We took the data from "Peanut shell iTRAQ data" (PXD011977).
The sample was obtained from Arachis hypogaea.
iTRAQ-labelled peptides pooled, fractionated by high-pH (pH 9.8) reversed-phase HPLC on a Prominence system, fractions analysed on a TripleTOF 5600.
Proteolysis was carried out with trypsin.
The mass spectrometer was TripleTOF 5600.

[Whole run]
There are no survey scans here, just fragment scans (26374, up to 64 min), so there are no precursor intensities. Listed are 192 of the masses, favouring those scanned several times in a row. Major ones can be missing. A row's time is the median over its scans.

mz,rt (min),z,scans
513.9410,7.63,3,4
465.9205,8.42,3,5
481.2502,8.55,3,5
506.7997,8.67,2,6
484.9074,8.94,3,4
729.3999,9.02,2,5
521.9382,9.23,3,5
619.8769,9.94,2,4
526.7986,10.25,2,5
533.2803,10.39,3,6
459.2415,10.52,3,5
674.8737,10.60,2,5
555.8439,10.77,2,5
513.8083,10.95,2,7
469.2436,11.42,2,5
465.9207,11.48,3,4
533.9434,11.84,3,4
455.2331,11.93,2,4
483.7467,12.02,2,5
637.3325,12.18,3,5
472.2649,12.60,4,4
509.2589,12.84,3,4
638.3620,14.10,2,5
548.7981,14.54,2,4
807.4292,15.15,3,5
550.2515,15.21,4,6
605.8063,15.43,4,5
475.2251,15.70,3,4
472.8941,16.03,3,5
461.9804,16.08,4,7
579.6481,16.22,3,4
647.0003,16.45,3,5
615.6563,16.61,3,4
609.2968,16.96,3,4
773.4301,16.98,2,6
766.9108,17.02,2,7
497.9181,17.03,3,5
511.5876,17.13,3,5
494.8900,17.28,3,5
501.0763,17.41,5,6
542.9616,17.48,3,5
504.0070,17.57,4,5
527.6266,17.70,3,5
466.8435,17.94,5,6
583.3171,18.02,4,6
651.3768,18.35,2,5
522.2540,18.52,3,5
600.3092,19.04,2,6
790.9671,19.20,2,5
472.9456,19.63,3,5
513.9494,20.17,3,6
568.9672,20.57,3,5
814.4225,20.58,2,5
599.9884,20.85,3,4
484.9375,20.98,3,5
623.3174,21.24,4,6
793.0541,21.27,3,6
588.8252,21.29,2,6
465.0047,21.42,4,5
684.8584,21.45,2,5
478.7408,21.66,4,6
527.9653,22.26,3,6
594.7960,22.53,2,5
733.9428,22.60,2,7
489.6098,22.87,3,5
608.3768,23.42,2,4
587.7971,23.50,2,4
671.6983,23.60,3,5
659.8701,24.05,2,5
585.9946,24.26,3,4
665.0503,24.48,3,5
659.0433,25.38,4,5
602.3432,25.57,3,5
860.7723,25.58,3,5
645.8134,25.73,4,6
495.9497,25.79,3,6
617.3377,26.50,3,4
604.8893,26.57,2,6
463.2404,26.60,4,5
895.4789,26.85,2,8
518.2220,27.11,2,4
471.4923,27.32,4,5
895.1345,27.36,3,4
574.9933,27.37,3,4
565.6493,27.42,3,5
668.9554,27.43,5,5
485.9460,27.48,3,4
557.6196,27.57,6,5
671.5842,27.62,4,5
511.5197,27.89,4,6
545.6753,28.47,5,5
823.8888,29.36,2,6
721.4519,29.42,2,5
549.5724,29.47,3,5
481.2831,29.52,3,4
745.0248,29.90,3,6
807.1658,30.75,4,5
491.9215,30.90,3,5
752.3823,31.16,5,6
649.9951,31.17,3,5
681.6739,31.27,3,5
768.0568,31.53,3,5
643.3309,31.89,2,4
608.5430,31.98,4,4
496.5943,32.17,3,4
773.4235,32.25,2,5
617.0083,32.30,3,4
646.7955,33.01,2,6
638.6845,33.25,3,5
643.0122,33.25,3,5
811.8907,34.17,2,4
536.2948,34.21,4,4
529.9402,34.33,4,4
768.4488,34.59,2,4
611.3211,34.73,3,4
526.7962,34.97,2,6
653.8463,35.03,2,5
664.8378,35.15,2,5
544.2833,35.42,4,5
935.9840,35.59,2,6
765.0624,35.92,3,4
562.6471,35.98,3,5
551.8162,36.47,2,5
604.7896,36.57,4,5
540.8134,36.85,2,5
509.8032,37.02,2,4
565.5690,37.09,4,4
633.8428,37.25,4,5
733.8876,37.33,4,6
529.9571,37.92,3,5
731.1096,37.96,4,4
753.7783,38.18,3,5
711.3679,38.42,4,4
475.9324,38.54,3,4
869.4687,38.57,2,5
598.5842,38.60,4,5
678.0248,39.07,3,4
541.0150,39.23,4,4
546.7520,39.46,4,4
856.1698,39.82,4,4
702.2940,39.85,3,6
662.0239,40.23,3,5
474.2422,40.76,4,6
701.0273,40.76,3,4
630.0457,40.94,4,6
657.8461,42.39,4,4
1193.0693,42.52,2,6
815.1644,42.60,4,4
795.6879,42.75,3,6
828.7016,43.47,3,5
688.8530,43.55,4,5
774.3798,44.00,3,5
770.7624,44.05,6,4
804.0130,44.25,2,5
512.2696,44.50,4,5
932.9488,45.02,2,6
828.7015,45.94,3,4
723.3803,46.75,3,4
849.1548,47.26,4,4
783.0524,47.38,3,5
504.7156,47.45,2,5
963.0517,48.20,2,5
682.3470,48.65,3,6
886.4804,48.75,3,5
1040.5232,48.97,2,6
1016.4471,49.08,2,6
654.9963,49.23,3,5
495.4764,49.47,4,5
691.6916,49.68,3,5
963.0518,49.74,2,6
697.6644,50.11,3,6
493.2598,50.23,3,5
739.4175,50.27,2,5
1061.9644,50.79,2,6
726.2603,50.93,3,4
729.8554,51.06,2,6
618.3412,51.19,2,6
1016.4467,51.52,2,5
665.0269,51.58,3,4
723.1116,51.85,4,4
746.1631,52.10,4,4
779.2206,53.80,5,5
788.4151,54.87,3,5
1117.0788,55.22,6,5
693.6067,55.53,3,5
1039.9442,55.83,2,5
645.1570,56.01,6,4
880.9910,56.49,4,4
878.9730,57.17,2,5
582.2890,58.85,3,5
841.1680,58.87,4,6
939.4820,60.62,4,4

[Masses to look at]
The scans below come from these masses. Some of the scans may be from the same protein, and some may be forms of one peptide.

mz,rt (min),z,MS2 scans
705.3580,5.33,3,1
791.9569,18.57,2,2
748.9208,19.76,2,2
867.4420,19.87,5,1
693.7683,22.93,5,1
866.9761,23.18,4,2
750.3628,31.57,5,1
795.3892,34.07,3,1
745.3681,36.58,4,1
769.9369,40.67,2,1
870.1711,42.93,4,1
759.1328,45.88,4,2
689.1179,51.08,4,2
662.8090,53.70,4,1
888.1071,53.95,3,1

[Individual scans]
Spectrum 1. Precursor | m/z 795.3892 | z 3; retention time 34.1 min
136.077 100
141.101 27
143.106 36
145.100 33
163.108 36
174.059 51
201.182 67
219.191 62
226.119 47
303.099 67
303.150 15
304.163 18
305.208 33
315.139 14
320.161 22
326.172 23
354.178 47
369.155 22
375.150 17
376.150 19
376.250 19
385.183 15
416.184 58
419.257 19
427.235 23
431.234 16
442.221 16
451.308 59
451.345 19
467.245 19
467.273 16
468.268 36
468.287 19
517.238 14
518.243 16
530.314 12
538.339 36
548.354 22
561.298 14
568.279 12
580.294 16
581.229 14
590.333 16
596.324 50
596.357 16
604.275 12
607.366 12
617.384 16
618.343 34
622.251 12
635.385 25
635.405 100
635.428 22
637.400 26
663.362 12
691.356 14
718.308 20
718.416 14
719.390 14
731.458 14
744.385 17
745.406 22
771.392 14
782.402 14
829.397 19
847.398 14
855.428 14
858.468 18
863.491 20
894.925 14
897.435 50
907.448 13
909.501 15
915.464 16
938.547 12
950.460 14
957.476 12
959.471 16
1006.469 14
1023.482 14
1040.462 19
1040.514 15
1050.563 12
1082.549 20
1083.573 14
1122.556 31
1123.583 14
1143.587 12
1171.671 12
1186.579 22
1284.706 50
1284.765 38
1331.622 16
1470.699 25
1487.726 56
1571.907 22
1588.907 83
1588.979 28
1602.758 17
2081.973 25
Explained peaks: 607.366 -> y4; 1487.726 -> y11; 744.385 -> y11++; 1602.758 -> y12 +D; 894.925 -> y13++ +W; 468.268 -> b1 +[+304.2054]-Y; 596.324 -> b2 +Q; 782.402 -> b3 +W; 897.435 -> b4 +D; 590.333 -> y4-NH3; 719.390 -> y5-NH3; 1122.556 -> y8-NH3; 561.298 -> y8-H2O++; 1470.699 -> y11-NH3; 950.460 -> y14-NH3++; 136.077 -> immonium Y; 305.208 -> cleaved tag
Best candidate: [+304.2054]-YQWDQGYFQQEIYRR
How sure: high
Protein: Photosystem II CP47 reaction center protein (psbB, A0A191UJ98)

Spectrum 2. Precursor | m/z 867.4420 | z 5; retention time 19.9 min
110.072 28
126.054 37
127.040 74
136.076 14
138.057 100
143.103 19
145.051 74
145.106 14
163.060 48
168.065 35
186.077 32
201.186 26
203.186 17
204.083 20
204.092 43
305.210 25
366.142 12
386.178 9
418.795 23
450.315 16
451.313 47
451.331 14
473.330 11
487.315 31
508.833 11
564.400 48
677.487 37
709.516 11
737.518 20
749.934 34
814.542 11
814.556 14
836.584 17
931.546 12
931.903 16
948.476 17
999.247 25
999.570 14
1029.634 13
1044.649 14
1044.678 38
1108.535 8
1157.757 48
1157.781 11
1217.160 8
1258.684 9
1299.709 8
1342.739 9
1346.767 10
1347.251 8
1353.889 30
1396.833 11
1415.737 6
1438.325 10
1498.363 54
Explained peaks: 451.313 -> y1 +K[+304.2054]; 564.400 -> y2 +I; 677.487 -> y3 +L; 814.542 -> y4 +H; 1029.634 -> y6 +TN; 1258.684 -> y8 +ND; 737.518 -> b1 +[+304.2054]-K[+304.2054]; 836.584 -> b2 +V; 418.795 -> b2++; 487.315 -> b3++ +H; 1044.678 -> b4 +A; 1157.757 -> b5 +I; 1353.889 -> b7-H2O; 709.516 -> a1; 138.057 -> HexNAc fragment; 168.065 -> HexNAc-2H2O; 186.077 -> HexNAc-H2O; 204.083 -> HexNAc; 366.142 -> HexHexNAc; 931.546 -> Y0+++; 999.247 -> Y1+++; 1396.833 -> Y0++; 1498.363 -> Y1++; 110.072 -> immonium H; 136.076 -> immonium Y; 305.210 -> cleaved tag
Best candidate: [+304.2054]-K[+304.2054]VHAILTYN[+1540.5285]DTNHLIK[+304.2054]
How sure: high
Protein: Calreticulin (Ahy_A09g044816, A0A445BKU9)

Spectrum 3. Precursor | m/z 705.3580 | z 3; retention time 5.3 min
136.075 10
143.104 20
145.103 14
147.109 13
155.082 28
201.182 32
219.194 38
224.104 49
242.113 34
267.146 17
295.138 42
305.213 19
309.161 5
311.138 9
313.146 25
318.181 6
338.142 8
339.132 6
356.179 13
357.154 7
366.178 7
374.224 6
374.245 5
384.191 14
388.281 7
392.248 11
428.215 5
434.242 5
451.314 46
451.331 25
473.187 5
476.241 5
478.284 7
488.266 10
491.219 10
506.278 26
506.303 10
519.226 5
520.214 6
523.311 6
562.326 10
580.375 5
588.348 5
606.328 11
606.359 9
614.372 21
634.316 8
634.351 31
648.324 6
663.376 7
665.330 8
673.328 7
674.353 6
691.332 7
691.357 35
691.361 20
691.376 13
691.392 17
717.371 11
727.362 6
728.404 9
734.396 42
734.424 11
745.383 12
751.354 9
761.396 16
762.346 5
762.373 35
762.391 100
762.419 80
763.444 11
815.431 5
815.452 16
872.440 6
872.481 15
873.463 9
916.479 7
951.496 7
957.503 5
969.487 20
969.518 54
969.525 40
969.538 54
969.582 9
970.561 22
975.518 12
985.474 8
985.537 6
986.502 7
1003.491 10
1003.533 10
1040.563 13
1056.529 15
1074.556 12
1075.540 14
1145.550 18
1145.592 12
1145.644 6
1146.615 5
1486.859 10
Explained peaks: 451.314 -> y1 +K[+304.2054]; 614.372 -> y2 +Y; 815.452 -> y4 +SN; 872.481 -> y5 +G; 969.525 -> y6 +P; 1040.563 -> y7 +A; 392.248 -> b1 +[+304.2054]-S; 506.278 -> b2 +N; 634.351 -> b3 +Q; 691.361 -> b4 +G; 762.391 -> b5 +A; 916.479 -> b7 +PG; 1003.491 -> b8 +S; 1074.556 -> b9 +A; 1145.592 -> b10 +A; 951.496 -> y6-H2O; 488.266 -> b2-H2O; 674.353 -> b4-NH3; 745.383 -> b5-NH3; 986.502 -> b8-NH3; 1056.529 -> b9-H2O; 478.284 -> a2; 606.359 -> a3; 242.113 -> int(PGS); 313.146 -> int(APGS); 136.075 -> immonium Y; 305.213 -> cleaved tag
Best candidate: [+304.2054]-SNQGAPGSAAPGSNYK[+304.2054]
How sure: very high
Protein: C3H1-type domain-containing protein (Ahy_A06g026645, A0A445CL62)

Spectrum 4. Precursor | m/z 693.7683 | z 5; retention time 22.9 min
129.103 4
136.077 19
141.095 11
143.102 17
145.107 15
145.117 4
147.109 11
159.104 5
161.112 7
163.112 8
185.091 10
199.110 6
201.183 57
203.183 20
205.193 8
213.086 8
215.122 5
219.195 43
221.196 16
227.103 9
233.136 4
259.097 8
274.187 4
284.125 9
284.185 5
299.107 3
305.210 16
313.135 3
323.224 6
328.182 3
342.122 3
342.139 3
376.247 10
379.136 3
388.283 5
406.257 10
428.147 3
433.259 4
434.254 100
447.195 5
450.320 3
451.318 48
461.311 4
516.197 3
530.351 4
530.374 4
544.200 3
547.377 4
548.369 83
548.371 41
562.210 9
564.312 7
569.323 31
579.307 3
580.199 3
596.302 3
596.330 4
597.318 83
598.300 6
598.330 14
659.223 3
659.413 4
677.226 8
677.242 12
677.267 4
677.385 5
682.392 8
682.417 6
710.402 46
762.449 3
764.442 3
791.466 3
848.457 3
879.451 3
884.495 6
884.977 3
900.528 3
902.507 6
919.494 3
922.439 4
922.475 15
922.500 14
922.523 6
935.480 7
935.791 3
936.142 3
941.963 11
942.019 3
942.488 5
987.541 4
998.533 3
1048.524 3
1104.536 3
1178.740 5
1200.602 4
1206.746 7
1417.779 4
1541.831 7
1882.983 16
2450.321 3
Explained peaks: 451.318 -> y1 +K[+304.2054]; 548.371 -> y2 +P; 434.254 -> b1 +[+304.2054]-E; 597.318 -> b2 +Y; 710.402 -> b3 +I; 922.475 -> b5 +PD; 848.457 -> b9++; 935.480 -> b16+++; 579.307 -> b2-H2O; 406.257 -> a1; 569.323 -> a2; 284.125 -> int(PEG); 562.210 -> int(PEGYD); 677.242 -> int(PEGYDD); 136.077 -> immonium Y; 305.210 -> cleaved tag
Best candidate: [+304.2054]-EYIPDPEDK[+304.2054]K[+304.2054]PEGYDDIPK[+304.2054]
How sure: high
Protein: Calreticulin (Ahy_A09g044816, A0A445BKU9)

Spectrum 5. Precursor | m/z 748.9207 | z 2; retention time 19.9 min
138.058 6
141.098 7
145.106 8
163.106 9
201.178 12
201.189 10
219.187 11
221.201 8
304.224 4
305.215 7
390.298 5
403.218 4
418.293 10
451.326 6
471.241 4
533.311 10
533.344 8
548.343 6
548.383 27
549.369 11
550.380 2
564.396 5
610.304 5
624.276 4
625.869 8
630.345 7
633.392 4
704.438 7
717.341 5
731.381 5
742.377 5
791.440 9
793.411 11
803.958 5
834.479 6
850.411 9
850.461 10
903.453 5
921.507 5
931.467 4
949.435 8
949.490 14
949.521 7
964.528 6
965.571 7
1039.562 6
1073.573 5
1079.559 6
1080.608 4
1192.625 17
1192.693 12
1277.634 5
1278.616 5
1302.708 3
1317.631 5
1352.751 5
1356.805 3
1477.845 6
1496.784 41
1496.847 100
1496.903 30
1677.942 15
Explained peaks: 451.326 -> y1 +K[+304.2054]; 964.528 -> y6; 1079.559 -> y7 +D; 418.293 -> b1 +[+304.2054]-L; 533.311 -> b2 +D; 793.411 -> b4 +ME; 850.411 -> b5 +G; 949.490 -> b6 +V; 931.467 -> b6-H2O; 390.298 -> a1; 1496.847 -> prec
Best candidate: [+304.2054]-LDMEGVPK[+304.2054]
How sure: high
Protein: Aldose 1-epimerase (Ahy_A05g022821, A0A445D1Z9)

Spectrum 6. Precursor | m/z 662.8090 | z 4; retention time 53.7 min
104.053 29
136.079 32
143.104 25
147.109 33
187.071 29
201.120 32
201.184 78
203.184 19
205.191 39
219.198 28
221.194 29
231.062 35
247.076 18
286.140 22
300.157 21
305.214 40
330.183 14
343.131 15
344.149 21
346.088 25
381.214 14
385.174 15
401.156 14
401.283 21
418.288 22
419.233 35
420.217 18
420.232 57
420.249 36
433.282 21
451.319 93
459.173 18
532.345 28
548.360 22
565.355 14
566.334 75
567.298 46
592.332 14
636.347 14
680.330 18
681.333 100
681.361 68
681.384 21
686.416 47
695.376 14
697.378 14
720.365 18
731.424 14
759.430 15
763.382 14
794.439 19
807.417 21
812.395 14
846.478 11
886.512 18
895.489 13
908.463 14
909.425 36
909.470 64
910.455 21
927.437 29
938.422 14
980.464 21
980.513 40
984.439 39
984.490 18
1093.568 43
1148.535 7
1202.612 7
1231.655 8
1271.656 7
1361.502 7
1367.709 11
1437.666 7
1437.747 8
Explained peaks: 451.319 -> y1 +K[+304.2054]; 566.334 -> y2 +D; 697.378 -> y3 +M; 927.437 -> y5 +DD; 984.490 -> y15++; 420.232 -> b1 +[+304.2054]-D; 567.298 -> b2 +F; 681.361 -> b3 +N; 794.439 -> b4 +I; 909.470 -> b5 +D; 980.513 -> b6 +A; 1093.568 -> b7 +L; 909.425 -> y5-H2O; 286.140 -> int(DLG); 300.157 -> int(IDA); 346.088 -> int(DDD); 459.173 -> int(LDDD); 104.053 -> immonium M; 305.214 -> cleaved tag
Best candidate: [+304.2054]-DFNIDALLDDDLGDDMDK[+304.2054]
How sure: very high
Protein: CRAL-TRIO domain-containing protein (Ahy_B03g067310, A0A445A6E5)

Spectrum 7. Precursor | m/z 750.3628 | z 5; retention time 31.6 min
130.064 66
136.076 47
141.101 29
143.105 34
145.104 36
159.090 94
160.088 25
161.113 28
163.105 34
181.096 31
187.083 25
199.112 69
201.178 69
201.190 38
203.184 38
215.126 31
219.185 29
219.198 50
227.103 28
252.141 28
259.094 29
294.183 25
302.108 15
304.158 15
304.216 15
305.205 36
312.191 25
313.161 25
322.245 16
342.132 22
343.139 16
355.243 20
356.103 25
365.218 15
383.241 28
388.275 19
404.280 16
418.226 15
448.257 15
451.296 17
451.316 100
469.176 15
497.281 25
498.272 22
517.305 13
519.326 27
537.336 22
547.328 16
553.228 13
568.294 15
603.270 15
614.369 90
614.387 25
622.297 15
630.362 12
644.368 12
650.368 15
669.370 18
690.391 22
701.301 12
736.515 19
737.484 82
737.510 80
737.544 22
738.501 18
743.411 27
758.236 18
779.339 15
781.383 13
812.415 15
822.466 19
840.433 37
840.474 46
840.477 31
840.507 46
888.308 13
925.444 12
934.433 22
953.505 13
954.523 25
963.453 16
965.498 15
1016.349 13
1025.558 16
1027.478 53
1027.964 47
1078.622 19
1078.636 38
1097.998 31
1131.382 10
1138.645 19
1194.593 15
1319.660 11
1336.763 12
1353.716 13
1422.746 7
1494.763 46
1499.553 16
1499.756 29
Explained peaks: 451.316 -> y1 +K[+304.2054]; 614.387 -> y2 +Y; 743.411 -> y3 +E; 840.477 -> y4 +P; 954.523 -> y5 +N; 1025.558 -> y6 +A; 1138.645 -> y7 +I; 1336.763 -> y9 +PT; 737.510 -> b1 +[+304.2054]-K[+304.2054]; 1078.636 -> b4 +PED; 1494.763 -> b7 +WDD; 812.415 -> b8++ +E; 934.433 -> b10++ +ED; 1027.478 -> b12++ +GE; 822.466 -> y4-H2O; 925.444 -> b10-H2O++; 294.183 -> int(PTI-H2O); 312.191 -> int(PTI); 342.132 -> int(PED); 136.076 -> immonium Y; 159.090 -> immonium W
Best candidate: [+304.2054]-K[+304.2054]PEDWDDEEDGEWTAPTIANPEYK[+304.2054]
How sure: very high
Protein: Calreticulin (Ahy_A09g044816, A0A445BKU9)

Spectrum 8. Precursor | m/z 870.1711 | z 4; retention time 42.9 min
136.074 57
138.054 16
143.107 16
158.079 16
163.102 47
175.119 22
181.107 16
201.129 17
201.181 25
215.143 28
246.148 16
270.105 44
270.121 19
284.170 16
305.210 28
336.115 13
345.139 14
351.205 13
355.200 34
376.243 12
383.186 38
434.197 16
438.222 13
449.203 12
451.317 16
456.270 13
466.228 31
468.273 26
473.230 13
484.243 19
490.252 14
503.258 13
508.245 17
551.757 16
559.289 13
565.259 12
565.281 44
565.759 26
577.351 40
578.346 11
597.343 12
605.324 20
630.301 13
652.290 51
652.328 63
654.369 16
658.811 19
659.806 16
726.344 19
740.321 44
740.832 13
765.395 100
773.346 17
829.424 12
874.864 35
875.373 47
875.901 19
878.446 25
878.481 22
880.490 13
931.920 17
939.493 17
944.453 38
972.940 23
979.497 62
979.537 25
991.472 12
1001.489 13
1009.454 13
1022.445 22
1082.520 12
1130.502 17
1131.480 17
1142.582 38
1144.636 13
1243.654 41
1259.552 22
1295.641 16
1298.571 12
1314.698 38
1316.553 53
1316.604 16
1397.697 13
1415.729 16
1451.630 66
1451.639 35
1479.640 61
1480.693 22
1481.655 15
Explained peaks: 175.119 -> y1 +R; 508.245 -> y4 +TTM; 565.281 -> y5 +G; 765.395 -> y7 +IS; 878.481 -> y8 +L; 979.537 -> y9 +T; 1142.582 -> y10 +Y; 1243.654 -> y11 +T; 1314.698 -> y12 +A; 1415.729 -> y13 +T; 468.273 -> b1 +[+304.2054]-Y; 605.324 -> b2 +H; 829.424 -> b4 +SH; 944.453 -> b5 +D; 1001.489 -> b6 +G; 1130.502 -> b7 +E; 565.759 -> b7++; 1259.552 -> b8 +E; 1316.604 -> b9 +G; 1479.640 -> b10 +Y; 740.321 -> b10++; 874.864 -> b13++ +PGD; 490.252 -> y4-H2O; 1397.697 -> y13-H2O; 1298.571 -> b9-H2O; 972.940 -> b15-H2O++; 577.351 -> a2; 1451.639 -> a10; 484.243 -> int(PGDIT); 136.074 -> immonium Y; 305.210 -> cleaved tag; 875.373 -> b13++ M+1
Best candidate: [+304.2054]-YHSHDGEEGYPGDITVTATYTLISGTTMR via the M+1 peak
How sure: very high
Protein: Aldose 1-epimerase (Ahy_A05g022821, A0A445D1Z9)

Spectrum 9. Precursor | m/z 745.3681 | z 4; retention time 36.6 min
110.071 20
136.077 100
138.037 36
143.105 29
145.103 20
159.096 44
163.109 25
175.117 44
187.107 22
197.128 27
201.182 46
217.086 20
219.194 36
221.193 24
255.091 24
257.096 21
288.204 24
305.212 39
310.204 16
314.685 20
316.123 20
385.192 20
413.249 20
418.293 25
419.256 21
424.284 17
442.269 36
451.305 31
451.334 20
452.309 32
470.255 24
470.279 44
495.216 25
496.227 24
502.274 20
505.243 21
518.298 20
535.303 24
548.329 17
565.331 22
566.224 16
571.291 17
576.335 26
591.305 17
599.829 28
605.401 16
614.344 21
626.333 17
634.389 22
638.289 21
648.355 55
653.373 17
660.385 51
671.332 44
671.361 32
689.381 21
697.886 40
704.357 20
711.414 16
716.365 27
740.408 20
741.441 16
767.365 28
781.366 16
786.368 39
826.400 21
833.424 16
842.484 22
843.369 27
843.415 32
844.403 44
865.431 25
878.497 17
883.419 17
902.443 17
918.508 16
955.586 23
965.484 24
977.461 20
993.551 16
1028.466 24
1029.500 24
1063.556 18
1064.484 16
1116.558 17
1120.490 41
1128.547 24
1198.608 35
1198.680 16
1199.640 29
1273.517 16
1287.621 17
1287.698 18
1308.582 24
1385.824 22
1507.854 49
Explained peaks: 175.117 -> y1 +R; 470.279 -> y4 +PPT; 786.368 -> y8; 1120.490 -> y12; 1308.582 -> y14 +ST; 442.269 -> b1 +[+304.2054]-H; 314.685 -> b2++ +W; 741.441 -> b3 +I; 842.484 -> b4 +T; 535.303 -> b6++ +LN; 599.829 -> b7++ +E; 648.355 -> b8++ +P; 697.886 -> b9++ +V; 1507.854 -> b10 +L; 495.216 -> y10-NH3++; 591.305 -> b7-NH3++; 689.381 -> b9-NH3++; 110.071 -> immonium H; 136.077 -> immonium Y; 305.212 -> cleaved tag
Best candidate: [+304.2054]-HWITLNEPVLYSTGGYGN[+0.9840]GGSPPTR
How sure: moderate
Protein: Beta-glucosidase (Ahy_A08g040698, A0A445C024), if the peptide is right

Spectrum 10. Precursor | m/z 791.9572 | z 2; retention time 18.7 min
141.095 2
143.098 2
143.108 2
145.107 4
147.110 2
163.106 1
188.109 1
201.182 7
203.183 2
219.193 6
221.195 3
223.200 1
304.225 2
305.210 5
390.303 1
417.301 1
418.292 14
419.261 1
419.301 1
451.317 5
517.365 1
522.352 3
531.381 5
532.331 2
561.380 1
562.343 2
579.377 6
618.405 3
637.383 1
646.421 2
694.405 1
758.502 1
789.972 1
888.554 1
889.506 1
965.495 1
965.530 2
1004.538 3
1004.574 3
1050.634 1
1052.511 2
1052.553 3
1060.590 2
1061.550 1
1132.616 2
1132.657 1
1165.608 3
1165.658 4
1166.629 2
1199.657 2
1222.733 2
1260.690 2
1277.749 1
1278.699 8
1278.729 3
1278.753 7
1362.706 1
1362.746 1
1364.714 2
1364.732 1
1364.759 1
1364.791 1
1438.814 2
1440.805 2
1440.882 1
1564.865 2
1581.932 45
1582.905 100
Explained peaks: 451.317 -> y1 +K[+304.2054]; 579.377 -> y2 +Q; 694.405 -> y3 +D; 965.530 -> y6 +GDV; 1052.553 -> y7 +S; 1165.658 -> y8 +L; 418.292 -> b1 +[+304.2054]-L; 531.381 -> b2 +L; 618.405 -> b3 +S; 1004.574 -> b7; 1132.616 -> b8 +Q; 562.343 -> y2-NH3; 390.303 -> a1
Best candidate: [+304.2054]-LLSGDVDQK[+304.2054]
How sure: very high
Protein: Calreticulin (Ahy_A09g044816, A0A445BKU9)

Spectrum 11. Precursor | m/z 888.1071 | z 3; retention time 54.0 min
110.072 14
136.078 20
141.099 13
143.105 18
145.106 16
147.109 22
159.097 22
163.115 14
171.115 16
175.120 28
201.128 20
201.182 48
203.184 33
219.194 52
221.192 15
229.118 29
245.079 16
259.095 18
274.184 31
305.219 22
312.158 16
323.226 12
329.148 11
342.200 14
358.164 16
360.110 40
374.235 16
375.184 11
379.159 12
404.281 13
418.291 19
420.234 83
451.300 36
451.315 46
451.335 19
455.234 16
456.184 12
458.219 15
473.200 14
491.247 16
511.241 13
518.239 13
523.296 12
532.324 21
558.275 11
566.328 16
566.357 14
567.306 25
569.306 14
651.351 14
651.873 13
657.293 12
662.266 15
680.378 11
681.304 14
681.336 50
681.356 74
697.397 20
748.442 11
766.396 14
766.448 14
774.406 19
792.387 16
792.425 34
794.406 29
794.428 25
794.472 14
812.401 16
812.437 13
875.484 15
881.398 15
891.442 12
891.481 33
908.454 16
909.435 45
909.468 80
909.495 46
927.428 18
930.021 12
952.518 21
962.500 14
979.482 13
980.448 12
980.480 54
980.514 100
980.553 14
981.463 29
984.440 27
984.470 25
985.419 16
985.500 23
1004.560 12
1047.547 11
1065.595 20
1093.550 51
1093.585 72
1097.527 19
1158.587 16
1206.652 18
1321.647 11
Explained peaks: 451.315 -> y1 +K[+304.2054]; 697.397 -> y3 +MD; 812.401 -> y4 +D; 927.428 -> y5 +D; 984.470 -> y6 +G; 1097.527 -> y7 +L; 420.234 -> b1 +[+304.2054]-D; 567.306 -> b2 +F; 681.356 -> b3 +N; 794.428 -> b4 +I; 909.468 -> b5 +D; 980.514 -> b6 +A; 1093.585 -> b7 +L; 1206.652 -> b8 +L; 794.406 -> y4-H2O; 909.435 -> y5-H2O; 891.442 -> b5-H2O; 962.500 -> b6-H2O; 342.200 -> int(LLD)
Best candidate: [+304.2054]-DFNIDALLDEDLGDDMDK[+304.2054]
How sure: very high
Protein: a variant or close relative of CRAL-TRIO domain-containing protein (Ahy_B03g067310, A0A445A6E5)

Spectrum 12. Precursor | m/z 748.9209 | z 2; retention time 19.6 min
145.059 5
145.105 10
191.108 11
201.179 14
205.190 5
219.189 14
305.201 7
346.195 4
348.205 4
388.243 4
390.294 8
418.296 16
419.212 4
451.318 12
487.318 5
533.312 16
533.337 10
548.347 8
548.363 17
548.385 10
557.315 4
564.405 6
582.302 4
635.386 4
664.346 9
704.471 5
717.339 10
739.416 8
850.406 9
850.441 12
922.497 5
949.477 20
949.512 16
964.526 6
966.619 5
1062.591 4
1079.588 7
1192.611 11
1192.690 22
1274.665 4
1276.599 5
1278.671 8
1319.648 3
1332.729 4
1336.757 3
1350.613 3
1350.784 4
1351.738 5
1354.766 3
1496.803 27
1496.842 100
The same precursor as scan 5 and at about the same time. Recurring here: scan 5's b1, b6, y1 and y6.
Explained peaks: 451.318 -> y1 +K[+304.2054]; 548.363 -> y2 +P; 704.471 -> y4 +GV; 964.526 -> y6 +ME; 1079.588 -> y7 +D; 418.296 -> b1 +[+304.2054]-L; 533.337 -> b2 +D; 850.441 -> b5 +MEG; 949.512 -> b6 +V; 390.294 -> a1
Best candidate: [+304.2054]-LDMEGVPK[+304.2054]
How sure: very high
Protein: Aldose 1-epimerase (Ahy_A05g022821, A0A445D1Z9)

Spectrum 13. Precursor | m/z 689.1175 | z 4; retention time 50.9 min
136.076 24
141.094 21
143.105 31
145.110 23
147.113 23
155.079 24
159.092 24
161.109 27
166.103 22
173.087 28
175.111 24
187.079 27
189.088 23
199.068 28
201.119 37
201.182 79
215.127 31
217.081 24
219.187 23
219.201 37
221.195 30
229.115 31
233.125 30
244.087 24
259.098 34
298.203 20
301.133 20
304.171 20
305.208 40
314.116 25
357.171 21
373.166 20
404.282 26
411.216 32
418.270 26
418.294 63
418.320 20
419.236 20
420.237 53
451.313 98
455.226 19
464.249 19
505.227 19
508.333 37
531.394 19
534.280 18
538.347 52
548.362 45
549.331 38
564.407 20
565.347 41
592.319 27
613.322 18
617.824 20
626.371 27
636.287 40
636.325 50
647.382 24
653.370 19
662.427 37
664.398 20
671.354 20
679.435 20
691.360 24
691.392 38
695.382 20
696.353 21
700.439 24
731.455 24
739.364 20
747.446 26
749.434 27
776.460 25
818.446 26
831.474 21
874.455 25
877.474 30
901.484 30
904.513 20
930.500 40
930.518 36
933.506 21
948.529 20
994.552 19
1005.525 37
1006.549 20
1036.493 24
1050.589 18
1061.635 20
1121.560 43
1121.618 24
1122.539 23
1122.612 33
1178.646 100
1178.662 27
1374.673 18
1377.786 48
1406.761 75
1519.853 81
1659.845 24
Explained peaks: 451.313 -> y1 +K[+304.2054]; 548.362 -> y2 +P; 1050.589 -> y6; 1121.618 -> y7 +A; 1178.662 -> y8 +G; 1406.761 -> y10 +DI; 1519.853 -> y11 +I; 418.294 -> b1 +[+304.2054]-L; 549.331 -> b2 +M; 662.427 -> b3 +I; 749.434 -> b4 +S; 1006.549 -> b7 +EGA; 1121.560 -> b8 +D; 904.513 -> y5-H2O; 695.382 -> y10-NH3++; 901.484 -> y14-NH3++; 731.455 -> b4-H2O; 357.171 -> int(GADI); 305.208 -> cleaved tag
Best candidate: [+304.2054]-LMISEGADIIDIGAQSMRPK[+304.2054]
How sure: very high
Protein: Pterin-binding domain-containing protein (Ahy_A07g037254, A0A445CI71)

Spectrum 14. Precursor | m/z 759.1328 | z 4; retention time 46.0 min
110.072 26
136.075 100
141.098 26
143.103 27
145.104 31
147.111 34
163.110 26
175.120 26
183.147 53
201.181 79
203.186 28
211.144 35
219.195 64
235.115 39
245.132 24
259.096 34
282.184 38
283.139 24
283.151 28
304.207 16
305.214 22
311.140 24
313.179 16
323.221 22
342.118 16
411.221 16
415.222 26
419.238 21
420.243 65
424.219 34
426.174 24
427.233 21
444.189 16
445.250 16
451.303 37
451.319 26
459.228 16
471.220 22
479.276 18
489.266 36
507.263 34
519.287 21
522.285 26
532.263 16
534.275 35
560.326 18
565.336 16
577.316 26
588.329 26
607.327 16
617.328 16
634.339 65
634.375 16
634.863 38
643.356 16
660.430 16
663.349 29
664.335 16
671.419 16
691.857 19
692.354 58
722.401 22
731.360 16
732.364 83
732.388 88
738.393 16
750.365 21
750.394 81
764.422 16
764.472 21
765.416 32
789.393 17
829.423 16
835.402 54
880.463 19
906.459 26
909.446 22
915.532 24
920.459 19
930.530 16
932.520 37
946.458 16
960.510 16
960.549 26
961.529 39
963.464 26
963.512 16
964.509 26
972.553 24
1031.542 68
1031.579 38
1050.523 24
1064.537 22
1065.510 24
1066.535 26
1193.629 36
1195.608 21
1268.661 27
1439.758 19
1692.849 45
Explained peaks: 451.319 -> y1 +K[+304.2054]; 634.339 -> y8++; 691.857 -> y9++ +D; 1692.849 -> y11 +YF; 920.459 -> y12++ +F; 420.243 -> b1 +[+304.2054]-D; 507.263 -> b2 +S; 663.349 -> b4 +VG; 750.394 -> b5 +S; 960.549 -> b7 +PI; 1031.579 -> b8 +A; 577.316 -> y7-NH3++; 489.266 -> b2-H2O; 588.329 -> b3-H2O; 732.388 -> b5-H2O; 829.423 -> b6-H2O; 479.276 -> a2; 722.401 -> a5; 136.075 -> immonium Y; 305.214 -> cleaved tag
Best candidate: [+304.2054]-DSVGSPIAYFYFDPYSRPSEK[+304.2054]
How sure: very high
Protein: oligopeptidase A (Ahy_A03g011221, A0A445DQ26)

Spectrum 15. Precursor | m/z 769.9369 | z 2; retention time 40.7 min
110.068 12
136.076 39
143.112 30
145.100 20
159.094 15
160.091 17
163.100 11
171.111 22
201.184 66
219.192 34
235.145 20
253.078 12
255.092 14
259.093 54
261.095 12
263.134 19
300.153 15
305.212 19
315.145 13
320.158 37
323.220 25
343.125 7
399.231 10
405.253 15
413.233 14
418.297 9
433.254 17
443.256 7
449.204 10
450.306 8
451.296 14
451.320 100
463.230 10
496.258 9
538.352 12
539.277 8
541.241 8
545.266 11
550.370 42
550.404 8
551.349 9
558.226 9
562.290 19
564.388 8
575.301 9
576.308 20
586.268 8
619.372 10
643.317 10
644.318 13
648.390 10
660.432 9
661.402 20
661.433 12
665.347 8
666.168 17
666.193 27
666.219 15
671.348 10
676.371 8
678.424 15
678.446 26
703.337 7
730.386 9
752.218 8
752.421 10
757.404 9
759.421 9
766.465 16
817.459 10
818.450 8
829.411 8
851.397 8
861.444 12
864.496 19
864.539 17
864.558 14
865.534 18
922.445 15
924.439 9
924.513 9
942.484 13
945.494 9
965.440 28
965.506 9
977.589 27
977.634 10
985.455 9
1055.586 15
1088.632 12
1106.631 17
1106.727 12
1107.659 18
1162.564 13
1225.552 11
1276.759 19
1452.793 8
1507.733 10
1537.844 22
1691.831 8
Explained peaks: 451.320 -> y1 +K[+304.2054]; 678.446 -> y3 +QV; 864.539 -> y4 +W; 977.589 -> y5 +L; 1106.631 -> y6 +E; 1276.759 -> y8 +GI; 263.134 -> b2 +YV; 320.158 -> b3 +G; 562.290 -> b5 +IE; 861.444 -> b7 +LW; 660.432 -> y3-H2O; 1088.632 -> y6-H2O; 235.145 -> a2; 300.153 -> int(GIE); 136.076 -> immonium Y; 159.094 -> immonium W; 305.212 -> cleaved tag
Best candidate: YVGIELWQVK[+304.2054]
How sure: very high
Protein: Calreticulin (Ahy_A09g044816, A0A445BKU9)

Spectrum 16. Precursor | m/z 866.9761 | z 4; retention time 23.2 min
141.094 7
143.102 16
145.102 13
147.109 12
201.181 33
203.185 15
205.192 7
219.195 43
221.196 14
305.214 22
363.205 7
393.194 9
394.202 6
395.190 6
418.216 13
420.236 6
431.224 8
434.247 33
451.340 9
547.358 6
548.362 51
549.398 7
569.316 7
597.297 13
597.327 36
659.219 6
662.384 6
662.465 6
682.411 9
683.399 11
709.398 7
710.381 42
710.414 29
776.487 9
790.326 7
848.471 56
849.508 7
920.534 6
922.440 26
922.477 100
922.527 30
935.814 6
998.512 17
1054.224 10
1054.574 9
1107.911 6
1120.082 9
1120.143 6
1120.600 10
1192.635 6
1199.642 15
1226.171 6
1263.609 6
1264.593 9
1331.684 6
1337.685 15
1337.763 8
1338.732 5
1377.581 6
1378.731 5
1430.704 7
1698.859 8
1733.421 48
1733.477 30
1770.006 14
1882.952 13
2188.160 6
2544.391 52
The same neutral mass as scan 4, at another charge and at about the same time. Recurring here: scan 4's b1, b2, b3, b5, b9++ and y2.
Explained peaks: 548.362 -> y2 +PK[+304.2054]; 776.487 -> y4 +DI; 1054.574 -> y6 +YD; 1337.685 -> y9 +PEG; 1770.006 -> y10 +K[+304.2054]; 434.247 -> b1 +[+304.2054]-E; 597.327 -> b2 +Y; 710.414 -> b3 +I; 922.477 -> b5 +PD; 1263.609 -> b8 +PED; 848.471 -> b9++ +K[+304.2054]; 569.316 -> a2; 682.411 -> a3; 305.214 -> cleaved tag
Best candidate: [+304.2054]-EYIPDPEDK[+304.2054]K[+304.2054]PEGYDDIPK[+304.2054]
How sure: very high
Protein: Calreticulin (Ahy_A09g044816, A0A445BKU9)

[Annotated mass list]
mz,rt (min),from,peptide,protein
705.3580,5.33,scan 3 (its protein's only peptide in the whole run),[+304.2054]-SNQGAPGSAAPGSNYK[+304.2054],C3H1-type domain-containing protein (A0A445CL62) (rests on one peptide)
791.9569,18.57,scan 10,[+304.2054]-LLSGDVDQK[+304.2054],Calreticulin (A0A445BKU9)
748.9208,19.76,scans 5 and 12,[+304.2054]-LDMEGVPK[+304.2054],Aldose 1-epimerase (A0A445D1Z9)
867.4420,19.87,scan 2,[+304.2054]-K[+304.2054]VHAILTYN[+1540.5285]DTNHLIK[+304.2054],Calreticulin (A0A445BKU9)
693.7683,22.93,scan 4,[+304.2054]-EYIPDPEDK[+304.2054]K[+304.2054]PEGYDDIPK[+304.2054],Calreticulin (A0A445BKU9)
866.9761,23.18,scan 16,[+304.2054]-EYIPDPEDK[+304.2054]K[+304.2054]PEGYDDIPK[+304.2054],Calreticulin (A0A445BKU9)
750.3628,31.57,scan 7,[+304.2054]-K[+304.2054]PEDWDDEEDGEWTAPTIANPEYK[+304.2054],Calreticulin (A0A445BKU9)
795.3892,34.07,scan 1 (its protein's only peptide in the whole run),[+304.2054]-YQWDQGYFQQEIYRR,psbB (rests on one peptide)
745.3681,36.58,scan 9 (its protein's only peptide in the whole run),[+304.2054]-HWITLNEPVLYSTGGYGN[+0.9840]GGSPPTR (uncertain),"Beta-glucosidase (A0A445C024), if the peptide is right (rests on one peptide)"
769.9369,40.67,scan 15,YVGIELWQVK[+304.2054],Calreticulin (A0A445BKU9)
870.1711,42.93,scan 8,[+304.2054]-YHSHDGEEGYPGDITVTATYTLISGTTMR via the M+1 peak,Aldose 1-epimerase (A0A445D1Z9)
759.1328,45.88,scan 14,[+304.2054]-DSVGSPIAYFYFDPYSRPSEK[+304.2054],oligopeptidase A (A0A445DQ26)
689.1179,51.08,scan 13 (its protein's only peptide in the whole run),[+304.2054]-LMISEGADIIDIGAQSMRPK[+304.2054],Pterin-binding domain-containing protein (A0A445CI71) (rests on one peptide)
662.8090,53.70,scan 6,[+304.2054]-DFNIDALLDDDLGDDMDK[+304.2054],CRAL-TRIO domain-containing protein (A0A445A6E5)
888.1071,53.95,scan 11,[+304.2054]-DFNIDALLDEDLGDDMDK[+304.2054],a variant or close relative of CRAL-TRIO domain-containing protein (A0A445A6E5)

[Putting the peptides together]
- Scans 2, 4, 7, 10, 15 and 16: 5 peptides of Calreticulin (Ahy_A09g044816, A0A445BKU9). These scans cover residues 117-125, 148-163, 228-246, 255-278 and 319-328 of its 417 residues.
- Scans 5, 8 and 12: 2 peptides of Aldose 1-epimerase (Ahy_A05g022821, A0A445D1Z9). These scans cover residues 125-161 of its 339 residues.
- Scans 6 and 11: 2 peptides of CRAL-TRIO domain-containing protein (Ahy_B03g067310, A0A445A6E5) or of its close relatives.